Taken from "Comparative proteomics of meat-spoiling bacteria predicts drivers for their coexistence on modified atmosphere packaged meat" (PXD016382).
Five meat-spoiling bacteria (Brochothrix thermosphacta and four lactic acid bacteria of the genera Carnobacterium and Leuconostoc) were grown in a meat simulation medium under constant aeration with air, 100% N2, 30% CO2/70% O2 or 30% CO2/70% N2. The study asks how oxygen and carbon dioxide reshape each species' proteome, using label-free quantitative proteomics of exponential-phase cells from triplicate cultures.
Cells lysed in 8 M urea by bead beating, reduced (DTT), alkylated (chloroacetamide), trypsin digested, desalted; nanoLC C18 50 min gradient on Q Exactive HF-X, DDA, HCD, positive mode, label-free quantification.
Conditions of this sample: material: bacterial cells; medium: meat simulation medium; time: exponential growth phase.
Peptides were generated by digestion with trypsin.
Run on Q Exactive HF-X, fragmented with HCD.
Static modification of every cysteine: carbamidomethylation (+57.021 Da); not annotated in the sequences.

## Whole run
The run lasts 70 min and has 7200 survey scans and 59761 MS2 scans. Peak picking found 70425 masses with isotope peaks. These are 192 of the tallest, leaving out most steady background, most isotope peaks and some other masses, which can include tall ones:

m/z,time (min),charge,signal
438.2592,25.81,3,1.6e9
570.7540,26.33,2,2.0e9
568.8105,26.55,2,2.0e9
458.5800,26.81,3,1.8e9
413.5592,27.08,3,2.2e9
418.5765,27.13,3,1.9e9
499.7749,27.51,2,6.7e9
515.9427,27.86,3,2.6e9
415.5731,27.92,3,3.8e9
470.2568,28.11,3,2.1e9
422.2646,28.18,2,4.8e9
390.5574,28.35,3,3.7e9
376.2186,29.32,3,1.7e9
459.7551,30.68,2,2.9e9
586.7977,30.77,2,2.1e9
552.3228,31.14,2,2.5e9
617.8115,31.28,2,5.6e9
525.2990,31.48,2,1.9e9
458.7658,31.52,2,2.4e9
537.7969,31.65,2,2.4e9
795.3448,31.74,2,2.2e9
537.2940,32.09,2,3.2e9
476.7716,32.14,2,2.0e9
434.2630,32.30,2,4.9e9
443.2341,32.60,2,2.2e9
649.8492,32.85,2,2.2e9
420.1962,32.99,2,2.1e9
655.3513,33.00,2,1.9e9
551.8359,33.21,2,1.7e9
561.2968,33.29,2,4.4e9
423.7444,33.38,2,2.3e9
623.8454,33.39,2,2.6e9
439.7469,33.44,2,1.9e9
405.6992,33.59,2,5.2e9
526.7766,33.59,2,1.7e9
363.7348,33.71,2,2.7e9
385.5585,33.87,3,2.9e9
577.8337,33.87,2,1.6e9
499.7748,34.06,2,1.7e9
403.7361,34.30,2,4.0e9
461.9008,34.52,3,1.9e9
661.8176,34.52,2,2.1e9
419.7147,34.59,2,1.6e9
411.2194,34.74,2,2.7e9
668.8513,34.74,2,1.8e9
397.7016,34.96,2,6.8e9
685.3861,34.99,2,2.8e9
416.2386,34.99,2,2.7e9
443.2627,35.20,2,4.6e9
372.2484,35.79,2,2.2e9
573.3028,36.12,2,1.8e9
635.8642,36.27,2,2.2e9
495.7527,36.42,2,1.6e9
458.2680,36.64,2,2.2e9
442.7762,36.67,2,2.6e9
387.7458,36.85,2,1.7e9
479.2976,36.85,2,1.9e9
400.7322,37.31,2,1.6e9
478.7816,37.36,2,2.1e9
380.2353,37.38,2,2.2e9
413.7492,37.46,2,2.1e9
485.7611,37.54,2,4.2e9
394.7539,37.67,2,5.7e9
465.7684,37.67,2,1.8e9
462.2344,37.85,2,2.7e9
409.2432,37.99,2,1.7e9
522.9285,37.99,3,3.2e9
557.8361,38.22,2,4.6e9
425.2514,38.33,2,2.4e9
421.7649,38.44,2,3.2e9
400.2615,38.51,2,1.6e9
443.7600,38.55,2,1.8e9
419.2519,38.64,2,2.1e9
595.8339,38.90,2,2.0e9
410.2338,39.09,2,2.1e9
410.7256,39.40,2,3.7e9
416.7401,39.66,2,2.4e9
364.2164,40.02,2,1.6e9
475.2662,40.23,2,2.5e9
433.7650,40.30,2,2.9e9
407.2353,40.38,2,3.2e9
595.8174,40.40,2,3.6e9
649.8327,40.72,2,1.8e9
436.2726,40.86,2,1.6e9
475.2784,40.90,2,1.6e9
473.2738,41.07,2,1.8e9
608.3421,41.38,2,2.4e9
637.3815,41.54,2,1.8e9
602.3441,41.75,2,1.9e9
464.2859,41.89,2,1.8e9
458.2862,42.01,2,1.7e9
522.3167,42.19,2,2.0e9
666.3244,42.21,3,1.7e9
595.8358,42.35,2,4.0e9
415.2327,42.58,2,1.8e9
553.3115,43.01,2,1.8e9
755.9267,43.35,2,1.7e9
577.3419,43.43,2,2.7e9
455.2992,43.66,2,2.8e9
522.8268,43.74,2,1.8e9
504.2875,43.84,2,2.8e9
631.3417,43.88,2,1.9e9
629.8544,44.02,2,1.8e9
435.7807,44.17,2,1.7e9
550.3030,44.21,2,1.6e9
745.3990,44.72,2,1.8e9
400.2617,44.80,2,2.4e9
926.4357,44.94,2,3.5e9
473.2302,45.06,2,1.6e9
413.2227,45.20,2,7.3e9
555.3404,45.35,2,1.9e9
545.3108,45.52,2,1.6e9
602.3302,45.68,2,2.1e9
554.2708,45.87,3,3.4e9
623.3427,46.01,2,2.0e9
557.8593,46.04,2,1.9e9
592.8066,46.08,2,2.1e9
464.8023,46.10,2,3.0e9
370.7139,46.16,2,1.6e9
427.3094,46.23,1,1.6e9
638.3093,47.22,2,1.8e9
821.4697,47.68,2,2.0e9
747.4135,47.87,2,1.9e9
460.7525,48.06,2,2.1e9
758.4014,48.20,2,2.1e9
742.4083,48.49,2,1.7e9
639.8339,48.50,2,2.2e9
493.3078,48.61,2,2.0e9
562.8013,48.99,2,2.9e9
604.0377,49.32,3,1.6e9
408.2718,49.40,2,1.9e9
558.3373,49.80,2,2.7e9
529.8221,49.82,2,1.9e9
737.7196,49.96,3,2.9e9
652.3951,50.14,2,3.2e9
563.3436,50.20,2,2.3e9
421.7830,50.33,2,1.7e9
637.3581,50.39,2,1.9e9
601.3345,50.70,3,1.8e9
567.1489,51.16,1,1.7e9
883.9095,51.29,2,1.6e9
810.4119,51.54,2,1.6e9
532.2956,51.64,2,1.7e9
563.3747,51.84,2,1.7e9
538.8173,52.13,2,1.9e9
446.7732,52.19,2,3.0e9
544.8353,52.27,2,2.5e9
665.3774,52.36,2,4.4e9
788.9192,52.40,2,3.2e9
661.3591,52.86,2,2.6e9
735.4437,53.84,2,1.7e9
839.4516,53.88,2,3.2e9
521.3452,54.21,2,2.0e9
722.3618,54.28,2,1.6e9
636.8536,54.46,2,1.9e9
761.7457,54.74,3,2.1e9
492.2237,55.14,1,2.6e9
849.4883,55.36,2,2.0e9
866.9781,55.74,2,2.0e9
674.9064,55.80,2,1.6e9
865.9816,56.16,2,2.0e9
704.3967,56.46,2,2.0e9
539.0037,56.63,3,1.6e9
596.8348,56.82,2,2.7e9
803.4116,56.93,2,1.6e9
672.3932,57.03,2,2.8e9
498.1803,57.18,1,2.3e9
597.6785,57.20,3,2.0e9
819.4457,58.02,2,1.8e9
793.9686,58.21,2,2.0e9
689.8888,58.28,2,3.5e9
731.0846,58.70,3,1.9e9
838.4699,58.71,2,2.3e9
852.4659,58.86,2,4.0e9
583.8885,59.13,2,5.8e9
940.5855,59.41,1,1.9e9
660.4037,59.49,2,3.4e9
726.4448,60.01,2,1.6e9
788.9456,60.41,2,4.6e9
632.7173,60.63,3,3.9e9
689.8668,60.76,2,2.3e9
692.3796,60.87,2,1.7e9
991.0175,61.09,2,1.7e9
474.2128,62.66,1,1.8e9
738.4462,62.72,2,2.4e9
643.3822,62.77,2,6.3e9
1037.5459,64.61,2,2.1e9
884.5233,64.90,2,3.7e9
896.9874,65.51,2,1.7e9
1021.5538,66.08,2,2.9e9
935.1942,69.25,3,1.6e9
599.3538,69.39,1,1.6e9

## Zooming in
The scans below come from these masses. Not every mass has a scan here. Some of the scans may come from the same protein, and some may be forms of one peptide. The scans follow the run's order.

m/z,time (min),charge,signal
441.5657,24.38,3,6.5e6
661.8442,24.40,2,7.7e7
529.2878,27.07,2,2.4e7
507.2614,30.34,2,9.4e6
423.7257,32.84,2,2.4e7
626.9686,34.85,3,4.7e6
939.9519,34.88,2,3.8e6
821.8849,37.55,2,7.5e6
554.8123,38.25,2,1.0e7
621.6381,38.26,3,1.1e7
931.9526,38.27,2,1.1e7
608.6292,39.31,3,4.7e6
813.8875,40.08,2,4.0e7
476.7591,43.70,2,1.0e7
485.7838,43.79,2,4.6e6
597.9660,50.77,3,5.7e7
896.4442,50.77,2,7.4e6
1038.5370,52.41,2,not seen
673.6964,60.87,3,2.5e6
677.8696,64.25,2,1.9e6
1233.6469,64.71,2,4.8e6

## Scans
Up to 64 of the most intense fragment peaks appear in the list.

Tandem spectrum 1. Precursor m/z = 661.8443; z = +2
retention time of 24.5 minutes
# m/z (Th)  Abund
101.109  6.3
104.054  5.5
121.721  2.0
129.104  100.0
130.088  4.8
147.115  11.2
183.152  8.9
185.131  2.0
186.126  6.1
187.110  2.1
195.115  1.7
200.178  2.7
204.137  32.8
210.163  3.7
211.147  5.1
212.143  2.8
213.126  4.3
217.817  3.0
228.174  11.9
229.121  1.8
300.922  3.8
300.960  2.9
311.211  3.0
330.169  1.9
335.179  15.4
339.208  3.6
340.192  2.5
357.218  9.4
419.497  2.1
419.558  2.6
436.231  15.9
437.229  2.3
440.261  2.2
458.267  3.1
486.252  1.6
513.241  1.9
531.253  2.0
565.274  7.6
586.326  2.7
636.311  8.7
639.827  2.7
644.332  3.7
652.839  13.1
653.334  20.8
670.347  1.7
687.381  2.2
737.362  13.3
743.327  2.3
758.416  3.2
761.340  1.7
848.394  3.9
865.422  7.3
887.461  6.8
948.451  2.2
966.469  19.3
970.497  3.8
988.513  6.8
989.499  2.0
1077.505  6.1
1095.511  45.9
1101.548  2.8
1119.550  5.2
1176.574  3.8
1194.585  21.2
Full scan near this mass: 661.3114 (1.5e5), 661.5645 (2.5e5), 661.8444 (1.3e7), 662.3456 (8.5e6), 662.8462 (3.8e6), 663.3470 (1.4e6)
ID: KVETQTAETMGK
Probability correct: 99%
Identified fragments: a1 = 101.109; immonium M = 104.054; y1-H2O = 129.104; y1-NH3 = 130.088; y1 = 147.115; y2-H2O = 186.126; y2-NH3 = 187.110; a2 = 200.178; y2 = 204.137; b2-H2O = 210.163; b2-NH3 = 211.147; b2 = 228.174; VE internal = 229.121; VET internal = 330.169; y3 = 335.179; b3-H2O = 339.208; b3-NH3 = 340.192; b3 = 357.218; y4 = 436.231; b4-H2O = 440.261; b4 = 458.267; y5 = 565.274; b5 = 586.326; y6 = 636.311; p-H2O 2+ = 652.839; p-NH3 2+ = 653.334; b6-NH3 = 670.347; b6 = 687.381; y7 = 737.362; b7 = 758.416; y8-NH3 = 848.394; y8 = 865.422; b8 = 887.461; y9-H2O = 948.451; y9 = 966.469; b9-H2O = 970.497; b9 = 988.513; y10-H2O = 1077.505; y10 = 1095.511; b10-H2O = 1101.548; b10 = 1119.550; b11 = 1176.574; y11 = 1194.585

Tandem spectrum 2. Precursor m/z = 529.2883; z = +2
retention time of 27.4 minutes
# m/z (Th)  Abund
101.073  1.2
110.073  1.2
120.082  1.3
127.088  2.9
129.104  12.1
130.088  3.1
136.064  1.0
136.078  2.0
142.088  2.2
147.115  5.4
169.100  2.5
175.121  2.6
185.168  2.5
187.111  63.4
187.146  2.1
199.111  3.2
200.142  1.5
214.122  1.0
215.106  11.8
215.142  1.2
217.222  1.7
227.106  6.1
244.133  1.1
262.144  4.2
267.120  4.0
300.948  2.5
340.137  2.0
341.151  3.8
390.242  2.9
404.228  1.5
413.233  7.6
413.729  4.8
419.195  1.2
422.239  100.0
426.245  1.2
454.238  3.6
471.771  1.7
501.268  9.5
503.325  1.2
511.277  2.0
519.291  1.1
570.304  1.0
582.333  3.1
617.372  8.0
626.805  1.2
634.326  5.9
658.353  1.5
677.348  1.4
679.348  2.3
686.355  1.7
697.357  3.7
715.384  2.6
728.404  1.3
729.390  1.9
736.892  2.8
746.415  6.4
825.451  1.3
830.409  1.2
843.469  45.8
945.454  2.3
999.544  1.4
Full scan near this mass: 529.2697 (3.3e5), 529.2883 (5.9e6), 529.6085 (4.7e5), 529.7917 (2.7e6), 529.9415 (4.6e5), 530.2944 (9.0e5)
ID: DVPENLKDK
Probability correct: 99%
Identified fragments: y1-H2O = 129.104; y1-NH3 = 130.088; y1 = 147.115; a2 = 187.111; PE-CO internal = 199.111; b2 = 215.106; PE internal = 227.106; y2-H2O = 244.133; y2 = 262.144; PEN internal = 341.151; y3 = 390.242; y7-H2O 2+ = 413.233; y7-NH3 2+ = 413.729; y7 2+ = 422.239; PENL internal = 454.238; y8 2+ = 471.771; y4 = 503.325; PENLK internal = 582.333; y5 = 617.372; y6-H2O = 728.404; y6-NH3 = 729.390; y6 = 746.415; y7-H2O = 825.451; y7 = 843.469

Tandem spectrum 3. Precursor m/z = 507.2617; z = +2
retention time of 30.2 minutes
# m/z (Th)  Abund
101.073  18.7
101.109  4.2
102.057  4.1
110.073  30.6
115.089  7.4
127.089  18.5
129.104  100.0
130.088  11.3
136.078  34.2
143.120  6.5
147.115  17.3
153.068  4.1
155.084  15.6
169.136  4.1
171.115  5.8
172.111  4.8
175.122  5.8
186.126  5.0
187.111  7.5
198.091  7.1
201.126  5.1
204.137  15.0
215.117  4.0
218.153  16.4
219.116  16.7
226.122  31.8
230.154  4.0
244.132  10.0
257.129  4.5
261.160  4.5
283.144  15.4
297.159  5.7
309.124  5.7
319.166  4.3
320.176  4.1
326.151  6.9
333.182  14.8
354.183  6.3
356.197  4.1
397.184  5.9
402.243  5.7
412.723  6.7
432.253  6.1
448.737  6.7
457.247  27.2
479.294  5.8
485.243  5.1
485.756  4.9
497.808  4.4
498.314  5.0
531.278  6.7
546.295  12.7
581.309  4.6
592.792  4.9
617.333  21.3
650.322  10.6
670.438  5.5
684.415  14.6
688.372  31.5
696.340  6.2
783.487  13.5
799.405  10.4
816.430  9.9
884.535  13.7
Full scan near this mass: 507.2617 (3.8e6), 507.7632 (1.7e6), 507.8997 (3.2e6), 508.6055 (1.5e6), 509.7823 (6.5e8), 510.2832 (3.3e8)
ID: no reliable match

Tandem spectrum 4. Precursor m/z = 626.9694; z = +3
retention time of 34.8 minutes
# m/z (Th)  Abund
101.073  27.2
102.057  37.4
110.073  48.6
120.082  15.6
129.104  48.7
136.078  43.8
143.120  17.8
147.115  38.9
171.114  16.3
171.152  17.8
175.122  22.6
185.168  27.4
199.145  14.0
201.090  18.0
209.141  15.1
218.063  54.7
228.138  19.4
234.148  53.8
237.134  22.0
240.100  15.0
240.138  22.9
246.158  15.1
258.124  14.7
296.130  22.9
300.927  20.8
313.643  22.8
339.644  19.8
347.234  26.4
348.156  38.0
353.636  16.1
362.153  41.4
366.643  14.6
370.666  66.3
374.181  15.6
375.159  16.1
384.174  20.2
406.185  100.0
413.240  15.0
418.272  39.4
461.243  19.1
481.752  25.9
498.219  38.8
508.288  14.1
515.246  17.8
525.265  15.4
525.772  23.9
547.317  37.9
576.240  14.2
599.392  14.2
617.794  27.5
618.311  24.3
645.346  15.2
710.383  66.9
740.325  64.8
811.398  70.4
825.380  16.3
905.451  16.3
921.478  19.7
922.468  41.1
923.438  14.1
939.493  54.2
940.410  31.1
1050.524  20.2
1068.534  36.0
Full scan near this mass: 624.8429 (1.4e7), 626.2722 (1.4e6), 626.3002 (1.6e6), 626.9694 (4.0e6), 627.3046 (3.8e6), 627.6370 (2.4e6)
ID: HVM(ox)NQNAEQTYEALSK
Probability correct: 99%
Identified fragments: immonium Q = 101.073; immonium E = 102.057; immonium H = 110.073; y1-H2O = 129.104; immonium Y = 136.078; y1 = 147.115; AE internal = 201.090; a2 = 209.141; y2 = 234.148; b2 = 237.134; b5 2+ = 313.643; y3 = 347.234; b6-NH3 2+ = 362.153; b6 2+ = 370.666; b3 = 384.174; b7 2+ = 406.185; y4 = 418.272; y8-H2O 2+ = 461.243; b4 = 498.219; y9-H2O 2+ = 525.772; y5 = 547.317; y11-H2O 2+ = 618.311; y6 = 710.383; b6 = 740.325; y8-H2O = 921.478; y8-NH3 = 922.468; y8 = 939.493; b8 = 940.410; y9-H2O = 1050.524; y9 = 1068.534

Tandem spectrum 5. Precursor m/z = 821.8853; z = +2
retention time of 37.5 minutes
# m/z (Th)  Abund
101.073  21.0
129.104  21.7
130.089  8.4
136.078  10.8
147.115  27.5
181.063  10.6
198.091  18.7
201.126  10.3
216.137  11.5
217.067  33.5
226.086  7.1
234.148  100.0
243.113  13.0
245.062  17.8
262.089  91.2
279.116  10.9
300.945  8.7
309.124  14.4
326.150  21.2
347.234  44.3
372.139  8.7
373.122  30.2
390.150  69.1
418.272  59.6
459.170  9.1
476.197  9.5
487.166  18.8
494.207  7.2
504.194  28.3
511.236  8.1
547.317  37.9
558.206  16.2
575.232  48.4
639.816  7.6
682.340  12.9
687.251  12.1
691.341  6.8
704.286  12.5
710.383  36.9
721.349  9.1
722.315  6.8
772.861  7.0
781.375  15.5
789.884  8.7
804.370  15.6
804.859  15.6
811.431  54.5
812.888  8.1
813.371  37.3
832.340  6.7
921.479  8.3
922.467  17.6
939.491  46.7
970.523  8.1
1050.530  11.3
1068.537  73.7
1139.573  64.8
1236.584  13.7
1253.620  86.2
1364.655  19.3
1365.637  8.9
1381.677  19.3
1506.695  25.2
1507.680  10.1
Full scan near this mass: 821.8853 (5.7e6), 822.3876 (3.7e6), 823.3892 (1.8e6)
Relative to scan 4, the neutral mass is about 236.13 Da lighter. Shared peaks include scan 4's y1, y2, y3, y4, y5, y6, y8 and y9. Shifted by that mass: scan 4's b4 to 262.089 (b2 here), b6 to 504.194 (b4 here).
ID: M(ox)NQNAEQTYEALSK
Probability correct: 99%
Identified fragments: immonium Q = 101.073; y1-H2O = 129.104; y1-NH3 = 130.089; immonium Y = 136.078; y1 = 147.115; b2-CH4SO = 198.091; LS internal = 201.126; y2-H2O = 216.137; y2 = 234.148; NQ internal = 243.113; b2-NH3 = 245.062; b2 = 262.089; b3-CH4SO = 326.150; y3 = 347.234; b3-H2O = 372.139; b3-NH3 = 373.122; b3 = 390.150; y4 = 418.272; a4 = 476.197; b4-NH3 = 487.166; b4 = 504.194; b5-CH4SO = 511.236; y5 = 547.317; b5-NH3 = 558.206; b5 = 575.232; y12-H2O 2+ = 682.340; b6-NH3 = 687.251; y12 2+ = 691.341; y6 = 710.383; p-CH4SO 2+ = 789.884; y7 = 811.431; p-NH3 2+ = 813.371; b7 = 832.340; y8-H2O = 921.479; y8-NH3 = 922.467; y8 = 939.491; y9-H2O = 1050.530; y9 = 1068.537; y10 = 1139.573; y11-NH3 = 1236.584; y11 = 1253.620; y12-NH3 = 1364.655; y12 = 1381.677

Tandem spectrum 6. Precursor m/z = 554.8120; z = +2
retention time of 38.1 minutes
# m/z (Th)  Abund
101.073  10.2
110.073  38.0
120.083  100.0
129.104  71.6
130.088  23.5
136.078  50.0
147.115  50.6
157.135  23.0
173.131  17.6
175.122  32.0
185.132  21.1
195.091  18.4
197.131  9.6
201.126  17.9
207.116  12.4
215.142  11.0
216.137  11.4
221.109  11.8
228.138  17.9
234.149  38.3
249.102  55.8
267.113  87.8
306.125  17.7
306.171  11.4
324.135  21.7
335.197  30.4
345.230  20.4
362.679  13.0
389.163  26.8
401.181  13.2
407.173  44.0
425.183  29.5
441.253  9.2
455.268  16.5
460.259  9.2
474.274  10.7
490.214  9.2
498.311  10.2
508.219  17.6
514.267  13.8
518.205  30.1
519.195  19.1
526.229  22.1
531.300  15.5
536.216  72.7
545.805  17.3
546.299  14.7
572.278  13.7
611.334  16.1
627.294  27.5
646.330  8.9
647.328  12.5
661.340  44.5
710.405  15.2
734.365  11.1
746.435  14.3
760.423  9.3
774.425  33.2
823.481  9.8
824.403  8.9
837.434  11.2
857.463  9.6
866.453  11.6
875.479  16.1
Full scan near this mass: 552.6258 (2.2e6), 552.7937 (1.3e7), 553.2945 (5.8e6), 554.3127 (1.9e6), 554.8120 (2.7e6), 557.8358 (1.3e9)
ID: REDLFITSK
Probability correct: 99%
Identified fragments: immonium F = 120.083; y1-H2O = 129.104; y1-NH3 = 130.088; y1 = 147.115; y2-H2O = 216.137; y2 = 234.149; y3 = 335.197; b3 = 401.181; b4 = 514.267; p-H2O 2+ = 545.805; p-NH3 2+ = 546.299; b5 = 661.340; a6 = 746.435; b6 = 774.425; b7-H2O = 857.463; b7 = 875.479

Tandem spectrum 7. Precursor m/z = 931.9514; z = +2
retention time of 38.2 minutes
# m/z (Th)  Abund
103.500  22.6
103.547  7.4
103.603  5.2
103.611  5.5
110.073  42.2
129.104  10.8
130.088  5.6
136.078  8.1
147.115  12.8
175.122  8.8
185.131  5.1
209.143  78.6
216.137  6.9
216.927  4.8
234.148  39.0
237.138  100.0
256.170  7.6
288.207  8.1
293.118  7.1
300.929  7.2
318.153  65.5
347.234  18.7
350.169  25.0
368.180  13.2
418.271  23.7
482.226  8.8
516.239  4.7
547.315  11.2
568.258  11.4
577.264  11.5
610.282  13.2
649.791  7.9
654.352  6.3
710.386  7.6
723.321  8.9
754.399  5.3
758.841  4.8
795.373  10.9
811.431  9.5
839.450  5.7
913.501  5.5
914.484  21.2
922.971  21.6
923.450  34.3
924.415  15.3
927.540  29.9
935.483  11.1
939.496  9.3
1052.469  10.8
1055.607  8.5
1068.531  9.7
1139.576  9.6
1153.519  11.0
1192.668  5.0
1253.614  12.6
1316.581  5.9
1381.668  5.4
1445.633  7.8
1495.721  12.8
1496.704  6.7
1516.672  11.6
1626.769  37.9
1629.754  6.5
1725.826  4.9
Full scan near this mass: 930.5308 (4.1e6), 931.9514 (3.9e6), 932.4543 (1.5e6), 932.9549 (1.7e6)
Against scan 4, the neutral mass is about 16.00 Da lighter. Recurring here: that scan's y1, y2, y3, y4, y5, y6, y8 and y9. Shifted by that mass: that scan's b3 to 368.180, b4 to 482.226, b8 to 924.415.
ID: HVMNQNAEQTYEALSK
Probability correct: 99%
Identified fragments: immonium H = 110.073; y1-H2O = 129.104; y1-NH3 = 130.088; immonium Y = 136.078; y1 = 147.115; AL internal = 185.131; a2 = 209.143; y2-H2O = 216.137; y2 = 234.148; b2 = 237.138; YE internal = 293.118; y3 = 347.234; b3-H2O = 350.169; b3 = 368.180; y4 = 418.271; b4 = 482.226; y5 = 547.315; b10-H2O 2+ = 568.258; b10 2+ = 577.264; b5 = 610.282; b11-H2O 2+ = 649.791; y6 = 710.386; b12 2+ = 723.321; b13 2+ = 758.841; b7 = 795.373; y7 = 811.431; p-NH3 2+ = 923.450; b8 = 924.415; y8 = 939.496; b9 = 1052.469; y9 = 1068.531; y10 = 1139.576; b10 = 1153.519; y11 = 1253.614; b11 = 1316.581; y12 = 1381.668; b12 = 1445.633; y13 = 1495.721; b13 = 1516.672; y14 = 1626.769; b14 = 1629.754; y15 = 1725.826

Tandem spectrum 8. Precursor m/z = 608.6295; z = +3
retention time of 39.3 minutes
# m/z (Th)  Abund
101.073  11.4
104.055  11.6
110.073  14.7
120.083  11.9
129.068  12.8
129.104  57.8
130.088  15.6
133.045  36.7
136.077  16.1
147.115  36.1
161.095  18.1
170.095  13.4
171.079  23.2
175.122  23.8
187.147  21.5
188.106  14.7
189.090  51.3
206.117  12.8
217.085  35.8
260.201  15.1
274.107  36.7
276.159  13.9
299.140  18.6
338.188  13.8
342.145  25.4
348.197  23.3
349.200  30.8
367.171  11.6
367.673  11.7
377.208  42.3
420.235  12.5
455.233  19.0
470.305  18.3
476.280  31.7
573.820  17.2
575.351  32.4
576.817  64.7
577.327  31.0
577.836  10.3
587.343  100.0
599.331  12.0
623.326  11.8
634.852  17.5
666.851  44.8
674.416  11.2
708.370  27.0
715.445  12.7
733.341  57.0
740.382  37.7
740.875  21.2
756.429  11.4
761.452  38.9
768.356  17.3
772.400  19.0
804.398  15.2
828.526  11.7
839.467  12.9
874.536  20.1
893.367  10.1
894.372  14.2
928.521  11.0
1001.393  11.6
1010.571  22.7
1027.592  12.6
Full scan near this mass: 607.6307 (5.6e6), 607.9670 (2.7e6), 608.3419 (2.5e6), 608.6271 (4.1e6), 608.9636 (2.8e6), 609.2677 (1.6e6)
ID: TDGAM(ox)DAGNM(ox)LKPMLAR
Probability correct: 90%
Identified fragments: immonium M = 104.055; y1 = 175.122; a2 = 189.090; b2 = 217.085; b3 = 274.107; y10 2+ = 573.820; y5 = 587.343; y12-CH4SO 2+ = 634.852; y12 2+ = 666.851; y6 = 715.445; y15-CH4SO 2+ = 772.400; y15 2+ = 804.398; y7 = 828.526

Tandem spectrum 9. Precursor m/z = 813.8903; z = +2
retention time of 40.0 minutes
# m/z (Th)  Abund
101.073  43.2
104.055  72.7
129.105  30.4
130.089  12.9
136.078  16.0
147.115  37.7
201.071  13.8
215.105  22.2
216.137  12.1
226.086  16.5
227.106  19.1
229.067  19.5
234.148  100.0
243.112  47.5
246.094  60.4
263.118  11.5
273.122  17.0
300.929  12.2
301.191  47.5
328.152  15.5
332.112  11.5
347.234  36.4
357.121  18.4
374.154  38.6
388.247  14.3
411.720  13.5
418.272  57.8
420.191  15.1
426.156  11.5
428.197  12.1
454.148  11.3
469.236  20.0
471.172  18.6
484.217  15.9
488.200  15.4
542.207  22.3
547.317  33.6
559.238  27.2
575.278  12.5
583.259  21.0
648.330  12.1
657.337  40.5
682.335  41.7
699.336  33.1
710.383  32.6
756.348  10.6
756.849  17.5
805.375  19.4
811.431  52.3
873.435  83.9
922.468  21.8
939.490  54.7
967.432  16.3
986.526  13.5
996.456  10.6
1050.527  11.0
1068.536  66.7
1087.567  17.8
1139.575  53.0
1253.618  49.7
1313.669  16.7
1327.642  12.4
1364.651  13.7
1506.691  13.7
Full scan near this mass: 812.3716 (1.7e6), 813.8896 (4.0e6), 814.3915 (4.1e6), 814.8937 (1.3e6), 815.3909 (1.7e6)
Compared with scan 5, the neutral mass is about 15.99 Da lighter. The peaks in common include scan 5's y4, y5, y6, y7, y8, y9, y10 and y11. Shifted by that mass: that scan's b2 to 246.094, b3 to 374.154, b4 to 488.200, b5 to 559.238.
ID: MNQNAEQTYEALSK
Probability correct: 99%
Identified fragments: immonium Q = 101.073; immonium M = 104.055; y1-H2O = 129.105; y1-NH3 = 130.089; immonium Y = 136.078; y1 = 147.115; y2-H2O = 216.137; b2-NH3 = 229.067; y2 = 234.148; NQ internal = 243.112; b2 = 246.094; y3 = 347.234; b3 = 374.154; y4 = 418.272; NQNA internal = 428.197; b4-NH3 = 471.172; b4 = 488.200; b5-NH3 = 542.207; y5 = 547.317; b5 = 559.238; y12-H2O 2+ = 682.335; y6 = 710.383; p-NH3 2+ = 805.375; y7 = 811.431; y8-NH3 = 922.468; y8 = 939.490; y9-H2O = 1050.527; y9 = 1068.536; y10 = 1139.575; y11 = 1253.618; y12-NH3 = 1364.651

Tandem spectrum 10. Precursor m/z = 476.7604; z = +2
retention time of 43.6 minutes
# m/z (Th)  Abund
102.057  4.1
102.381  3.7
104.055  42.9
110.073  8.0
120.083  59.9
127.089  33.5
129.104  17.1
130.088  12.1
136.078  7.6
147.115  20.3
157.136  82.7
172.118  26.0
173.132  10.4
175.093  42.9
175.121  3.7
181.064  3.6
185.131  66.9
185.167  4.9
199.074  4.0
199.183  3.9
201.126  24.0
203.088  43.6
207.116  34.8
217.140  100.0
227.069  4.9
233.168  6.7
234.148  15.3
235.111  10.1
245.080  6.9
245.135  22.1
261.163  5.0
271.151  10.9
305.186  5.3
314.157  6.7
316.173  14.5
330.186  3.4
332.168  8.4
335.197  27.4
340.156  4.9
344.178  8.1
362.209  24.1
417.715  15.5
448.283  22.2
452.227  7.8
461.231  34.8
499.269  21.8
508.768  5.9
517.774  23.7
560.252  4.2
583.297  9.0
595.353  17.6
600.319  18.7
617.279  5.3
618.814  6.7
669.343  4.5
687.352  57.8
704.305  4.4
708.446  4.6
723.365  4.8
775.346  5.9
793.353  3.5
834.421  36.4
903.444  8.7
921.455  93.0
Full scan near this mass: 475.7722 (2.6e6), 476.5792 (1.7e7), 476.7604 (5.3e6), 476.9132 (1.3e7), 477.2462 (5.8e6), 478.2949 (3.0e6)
Relative to scan 6, this peptide measures about 156.10 Da lighter. The peaks in common include that scan's y1, y2 and y3. Shifted by that mass: that scan's b3 to 245.080 (b2 here).
ID: EDLFITSK
Probability correct: 99%
Identified fragments: a1 = 102.057; immonium F = 120.083; y1-H2O = 129.104; y1-NH3 = 130.088; y1 = 147.115; b2-H2O = 227.069; y2 = 234.148; b2 = 245.080; y3 = 335.197; b3-H2O = 340.156; y4 = 448.283; y5 = 595.353; y6 = 708.446

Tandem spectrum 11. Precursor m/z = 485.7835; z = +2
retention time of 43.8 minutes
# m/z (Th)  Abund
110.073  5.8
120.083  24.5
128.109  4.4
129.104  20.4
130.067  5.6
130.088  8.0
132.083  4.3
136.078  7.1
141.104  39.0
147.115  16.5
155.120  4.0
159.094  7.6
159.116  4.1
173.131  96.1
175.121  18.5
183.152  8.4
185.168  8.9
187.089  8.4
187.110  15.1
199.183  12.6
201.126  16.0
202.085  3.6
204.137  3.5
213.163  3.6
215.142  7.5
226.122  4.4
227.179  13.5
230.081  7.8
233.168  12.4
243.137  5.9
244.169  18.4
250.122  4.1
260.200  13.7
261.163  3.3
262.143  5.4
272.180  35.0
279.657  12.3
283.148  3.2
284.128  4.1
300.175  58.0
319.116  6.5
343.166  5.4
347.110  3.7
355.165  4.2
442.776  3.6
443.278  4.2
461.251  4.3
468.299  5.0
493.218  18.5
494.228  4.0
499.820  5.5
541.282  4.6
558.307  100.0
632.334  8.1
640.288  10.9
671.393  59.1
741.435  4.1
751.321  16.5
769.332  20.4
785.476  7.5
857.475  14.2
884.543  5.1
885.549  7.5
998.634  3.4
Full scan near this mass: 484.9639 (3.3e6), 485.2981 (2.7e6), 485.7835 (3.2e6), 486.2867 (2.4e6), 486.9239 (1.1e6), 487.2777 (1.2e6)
ID: IWLPQSAR
Probability correct: 99%
Identified fragments: immonium W = 159.094; y1 = 175.121; a2 = 272.180; y5 2+ = 279.657; b2 = 300.175; y4 = 461.251; y5-NH3 = 541.282; y5 = 558.307; y6 = 671.393; y7 = 857.475

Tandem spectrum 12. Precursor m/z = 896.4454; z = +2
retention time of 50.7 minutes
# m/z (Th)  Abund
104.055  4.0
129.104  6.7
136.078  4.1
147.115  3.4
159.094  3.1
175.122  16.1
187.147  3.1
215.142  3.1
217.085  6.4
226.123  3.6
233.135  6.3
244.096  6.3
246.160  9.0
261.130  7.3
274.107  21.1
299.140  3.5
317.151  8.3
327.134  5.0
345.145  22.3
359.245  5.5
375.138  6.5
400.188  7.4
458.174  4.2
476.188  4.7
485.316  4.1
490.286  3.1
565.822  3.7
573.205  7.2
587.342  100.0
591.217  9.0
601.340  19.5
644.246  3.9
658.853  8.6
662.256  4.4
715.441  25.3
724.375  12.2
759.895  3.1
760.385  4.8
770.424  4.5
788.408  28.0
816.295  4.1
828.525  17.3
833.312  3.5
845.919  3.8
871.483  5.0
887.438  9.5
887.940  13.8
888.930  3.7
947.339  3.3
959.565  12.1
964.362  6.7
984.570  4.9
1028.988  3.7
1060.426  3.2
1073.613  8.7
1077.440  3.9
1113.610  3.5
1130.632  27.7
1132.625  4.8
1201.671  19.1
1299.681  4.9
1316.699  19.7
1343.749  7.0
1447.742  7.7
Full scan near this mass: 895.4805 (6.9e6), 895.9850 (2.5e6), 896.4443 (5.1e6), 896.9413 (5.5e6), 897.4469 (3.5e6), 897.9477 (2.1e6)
Relative to scan 8, this peptide measures about 31.99 Da lighter. Shared peaks include scan 8's b2, b3, y1, y5, y6 and y7. Shifted by that mass, divided by the ion's charge: scan 8's y15 2+ to 788.408.
ID: TDGAMDAGNMLKPMLAR
Probability correct: 99%
Identified fragments: immonium M = 104.055; y1 = 175.122; b2 = 217.085; DGA internal = 244.096; y2 = 246.160; b3 = 274.107; a4 = 317.151; b4-H2O = 327.134; b4 = 345.145; y3 = 359.245; DGAM internal = 375.138; b5-H2O = 458.174; b5 = 476.188; y4 = 490.286; y10 2+ = 565.822; b6-H2O = 573.205; y5 = 587.342; b6 = 591.217; y11 2+ = 601.340; b7-H2O = 644.246; y12 2+ = 658.853; b7 = 662.256; y6 = 715.441; y13 2+ = 724.375; y14 2+ = 759.895; y15 2+ = 788.408; b9-NH3 = 816.295; y7 = 828.525; y16 2+ = 845.919; p-H2O 2+ = 887.438; p-H2O 2+ iso1 = 887.940; b10-NH3 = 947.339; y8 = 959.565; b10 = 964.362; b11-NH3 = 1060.426; y9 = 1073.613; b11 = 1077.440; y10-NH3 = 1113.610; y10 = 1130.632; y11 = 1201.671; y12-NH3 = 1299.681; y12 = 1316.699; y13 = 1447.742

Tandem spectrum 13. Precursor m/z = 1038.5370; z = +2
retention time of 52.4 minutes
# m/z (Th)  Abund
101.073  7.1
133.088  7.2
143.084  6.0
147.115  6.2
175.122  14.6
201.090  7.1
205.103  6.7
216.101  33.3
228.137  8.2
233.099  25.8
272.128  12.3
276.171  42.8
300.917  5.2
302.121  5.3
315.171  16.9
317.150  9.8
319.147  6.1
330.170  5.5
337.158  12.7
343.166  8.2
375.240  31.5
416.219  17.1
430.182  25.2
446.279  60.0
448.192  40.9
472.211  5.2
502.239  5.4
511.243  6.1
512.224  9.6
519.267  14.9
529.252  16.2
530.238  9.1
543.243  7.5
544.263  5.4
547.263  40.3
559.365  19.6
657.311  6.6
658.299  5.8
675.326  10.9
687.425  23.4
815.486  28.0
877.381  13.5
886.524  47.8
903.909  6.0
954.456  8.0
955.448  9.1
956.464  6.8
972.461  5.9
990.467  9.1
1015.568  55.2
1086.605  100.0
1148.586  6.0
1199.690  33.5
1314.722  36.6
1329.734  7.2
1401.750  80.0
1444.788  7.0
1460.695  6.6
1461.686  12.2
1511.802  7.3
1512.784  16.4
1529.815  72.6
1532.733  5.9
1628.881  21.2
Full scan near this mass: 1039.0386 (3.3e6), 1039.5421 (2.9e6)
ID: MTSQVQSDIAEAQQIAVTR
Probability correct: 99%
Identified fragments: immonium Q = 101.073; y1 = 175.122; AE internal = 201.090; a2 = 205.103; SQ internal = 216.101; QV internal = 228.137; b2 = 233.099; AEA internal = 272.128; y2 = 276.171; b3-H2O = 302.121; SQV internal = 315.171; TSQ internal = 317.150; y3 = 375.240; TSQV internal = 416.219; b4-H2O = 430.182; y4 = 446.279; b4 = 448.192; a5 = 519.267; b5-H2O = 529.252; b5-NH3 = 530.238; b5 = 547.263; y5 = 559.365; b6-H2O = 657.311; b6-NH3 = 658.299; b6 = 675.326; y6 = 687.425; y7 = 815.486; b8 = 877.381; y8 = 886.524; b9-H2O = 972.461; b9 = 990.467; y9 = 1015.568; y10 = 1086.605; y11 = 1199.690; y12 = 1314.722; y13 = 1401.750; y14-H2O = 1511.802; y14-NH3 = 1512.784; y14 = 1529.815; y15 = 1628.881

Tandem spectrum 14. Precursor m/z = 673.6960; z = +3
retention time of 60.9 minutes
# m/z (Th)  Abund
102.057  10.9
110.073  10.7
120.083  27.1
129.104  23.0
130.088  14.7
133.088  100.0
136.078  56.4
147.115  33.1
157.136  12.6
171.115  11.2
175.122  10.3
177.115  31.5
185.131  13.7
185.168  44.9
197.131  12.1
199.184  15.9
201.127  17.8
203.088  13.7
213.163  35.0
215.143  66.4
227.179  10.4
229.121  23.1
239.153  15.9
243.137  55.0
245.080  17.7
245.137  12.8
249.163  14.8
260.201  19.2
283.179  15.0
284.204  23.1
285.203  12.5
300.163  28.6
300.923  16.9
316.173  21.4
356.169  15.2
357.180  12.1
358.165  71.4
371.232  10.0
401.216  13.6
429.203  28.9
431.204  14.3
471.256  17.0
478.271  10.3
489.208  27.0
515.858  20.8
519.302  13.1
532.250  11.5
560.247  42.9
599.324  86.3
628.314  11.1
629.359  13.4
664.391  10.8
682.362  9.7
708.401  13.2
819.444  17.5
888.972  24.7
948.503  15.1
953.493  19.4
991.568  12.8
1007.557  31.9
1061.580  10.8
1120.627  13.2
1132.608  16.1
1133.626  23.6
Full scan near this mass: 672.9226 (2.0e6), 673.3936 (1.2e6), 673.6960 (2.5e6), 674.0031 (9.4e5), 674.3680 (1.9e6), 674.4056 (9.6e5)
ID: IENYLEHIGELGYEVLK
Probability correct: 99%
Identified fragments: immonium E = 102.057; immonium H = 110.073; y1-H2O = 129.104; y1-NH3 = 130.088; immonium Y = 136.078; y1 = 147.115; a2 = 215.143; b2 = 243.137; y2 = 260.201; b3 = 357.180; y11 2+ = 629.359; y6 = 708.401; y15 2+ = 888.972; y16 2+ = 953.493; y9 = 1007.557; y10 = 1120.627

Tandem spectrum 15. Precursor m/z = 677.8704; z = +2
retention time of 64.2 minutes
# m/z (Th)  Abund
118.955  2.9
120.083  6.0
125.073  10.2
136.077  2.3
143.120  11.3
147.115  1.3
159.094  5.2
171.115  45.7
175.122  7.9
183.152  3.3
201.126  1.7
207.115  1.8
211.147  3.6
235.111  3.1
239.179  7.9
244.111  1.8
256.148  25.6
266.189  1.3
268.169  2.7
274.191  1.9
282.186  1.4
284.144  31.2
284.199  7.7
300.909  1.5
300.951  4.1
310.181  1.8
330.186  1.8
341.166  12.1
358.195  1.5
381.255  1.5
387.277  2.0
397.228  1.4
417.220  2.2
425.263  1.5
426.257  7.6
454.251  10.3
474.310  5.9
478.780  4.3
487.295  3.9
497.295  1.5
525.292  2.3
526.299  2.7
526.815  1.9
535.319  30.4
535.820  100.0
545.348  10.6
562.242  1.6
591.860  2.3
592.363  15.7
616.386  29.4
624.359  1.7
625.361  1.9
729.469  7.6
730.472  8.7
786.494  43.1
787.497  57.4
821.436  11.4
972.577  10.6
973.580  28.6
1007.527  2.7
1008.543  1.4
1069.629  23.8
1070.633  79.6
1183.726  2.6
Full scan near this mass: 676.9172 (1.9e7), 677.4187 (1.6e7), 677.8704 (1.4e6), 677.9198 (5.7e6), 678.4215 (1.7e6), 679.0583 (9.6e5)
ID: FSLSVPFMDALK
Probability correct: 90%
Identified fragments: immonium F = 120.083; y1 = 147.115; a2 = 207.115; b2 = 235.111; b3-H2O = 330.186; b4-H2O = 417.220; y7 = 821.436; y9 = 1007.527

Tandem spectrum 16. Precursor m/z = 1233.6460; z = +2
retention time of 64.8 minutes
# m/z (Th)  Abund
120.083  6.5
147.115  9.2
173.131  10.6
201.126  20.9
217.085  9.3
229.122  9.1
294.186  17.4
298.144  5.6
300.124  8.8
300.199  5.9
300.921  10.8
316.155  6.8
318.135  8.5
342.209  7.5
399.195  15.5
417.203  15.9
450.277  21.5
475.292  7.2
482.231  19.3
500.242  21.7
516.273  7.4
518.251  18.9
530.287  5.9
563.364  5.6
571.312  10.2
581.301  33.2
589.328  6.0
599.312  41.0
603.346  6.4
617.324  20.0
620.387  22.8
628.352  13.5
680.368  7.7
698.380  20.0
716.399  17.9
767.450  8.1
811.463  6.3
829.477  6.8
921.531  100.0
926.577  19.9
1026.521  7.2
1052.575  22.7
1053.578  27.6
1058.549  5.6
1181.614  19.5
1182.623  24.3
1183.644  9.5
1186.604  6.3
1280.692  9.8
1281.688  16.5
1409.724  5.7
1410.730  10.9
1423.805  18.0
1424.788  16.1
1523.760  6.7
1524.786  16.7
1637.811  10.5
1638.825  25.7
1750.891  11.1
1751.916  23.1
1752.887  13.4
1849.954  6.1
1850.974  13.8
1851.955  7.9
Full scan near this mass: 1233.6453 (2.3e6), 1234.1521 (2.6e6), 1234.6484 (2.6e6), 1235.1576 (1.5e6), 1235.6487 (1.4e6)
ID: SLTDTVVLNNEVEMPGFGLGVFK
Probability correct: 98%
Identified fragments: immonium F = 120.083; y1 = 147.115; a2 = 173.131; b2 = 201.126; TD internal = 217.085; EV internal = 229.122; y2 = 294.186; DTV-H2O internal = 298.144; TDT-H2O internal = 300.124; DTV internal = 316.155; TDT internal = 318.135; b4-H2O = 399.195; b4 = 417.203; y4 = 450.277; b5-H2O = 500.242; b5 = 518.251; y5 = 563.364; a6 = 589.328; b6-H2O = 599.312; y6-NH3 = 603.346; b6 = 617.324; y6 = 620.387; b7-H2O = 698.380; b7 = 716.399; y7 = 767.450; b8-H2O = 811.463; b8 = 829.477; y9 = 921.531; y10 = 1052.575; y10 iso1 = 1053.578; y11 = 1181.614; y11 iso1 = 1182.623; b11 = 1186.604; y12 = 1280.692; y13 = 1409.724; y14 = 1523.760; y15 = 1637.811; y16 = 1750.891; y17 = 1849.954

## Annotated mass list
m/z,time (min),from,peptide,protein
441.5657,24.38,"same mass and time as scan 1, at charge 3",KVETQTAETMGK,yaaK
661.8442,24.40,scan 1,KVETQTAETMGK,yaaK
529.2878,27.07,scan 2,DVPENLKDK,clpB
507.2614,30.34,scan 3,unknown,-
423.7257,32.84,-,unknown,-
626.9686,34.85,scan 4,HVM(ox)NQNAEQTYEALSK,clpB
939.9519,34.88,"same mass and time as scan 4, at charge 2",HVM(ox)NQNAEQTYEALSK,clpB
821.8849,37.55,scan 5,M(ox)NQNAEQTYEALSK,clpB
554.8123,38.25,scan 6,REDLFITSK,pgoN
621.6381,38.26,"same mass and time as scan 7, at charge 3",HVMNQNAEQTYEALSK,clpB
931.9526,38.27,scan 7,HVMNQNAEQTYEALSK,clpB
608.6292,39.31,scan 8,TDGAM(ox)DAGNM(ox)LKPMLAR,clpB
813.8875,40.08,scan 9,MNQNAEQTYEALSK,clpB
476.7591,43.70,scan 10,EDLFITSK,pgoN
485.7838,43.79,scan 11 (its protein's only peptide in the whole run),IWLPQSAR,Putative Uroporphyrinogen-III synthase (A0A2X0QL65) (rests on one peptide)
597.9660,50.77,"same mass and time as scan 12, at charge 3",TDGAMDAGNMLKPMLAR,clpB
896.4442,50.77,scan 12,TDGAMDAGNMLKPMLAR,clpB
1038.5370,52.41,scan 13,MTSQVQSDIAEAQQIAVTR,clpB
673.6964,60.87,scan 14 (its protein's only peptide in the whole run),IENYLEHIGELGYEVLK,Heme sensor protein HssS (A0A2X0QQ89) (rests on one peptide)
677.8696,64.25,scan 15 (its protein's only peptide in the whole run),FSLSVPFMDALK,Putative transcriptional regulator of pyridoxine metabolism (A0A2X0QDQ7) (rests on one peptide)
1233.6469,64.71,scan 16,SLTDTVVLNNEVEMPGFGLGVFK,pgoN

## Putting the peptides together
- Scans 2, 4, 5, 7, 8, 9, 12 and 13: 5 peptides of Chaperone protein ClpB (clpB, A0A1D2LWE4). These scans cover residues 6-24, 147-162, 226-234 and 288-304 of its 862 residues.
- Scans 6, 10 and 16: 3 peptides of Aldo/keto reductase (pgoN, A0A1D2LJN4). These scans cover residues 4-26 and 75-83 of its 281 residues.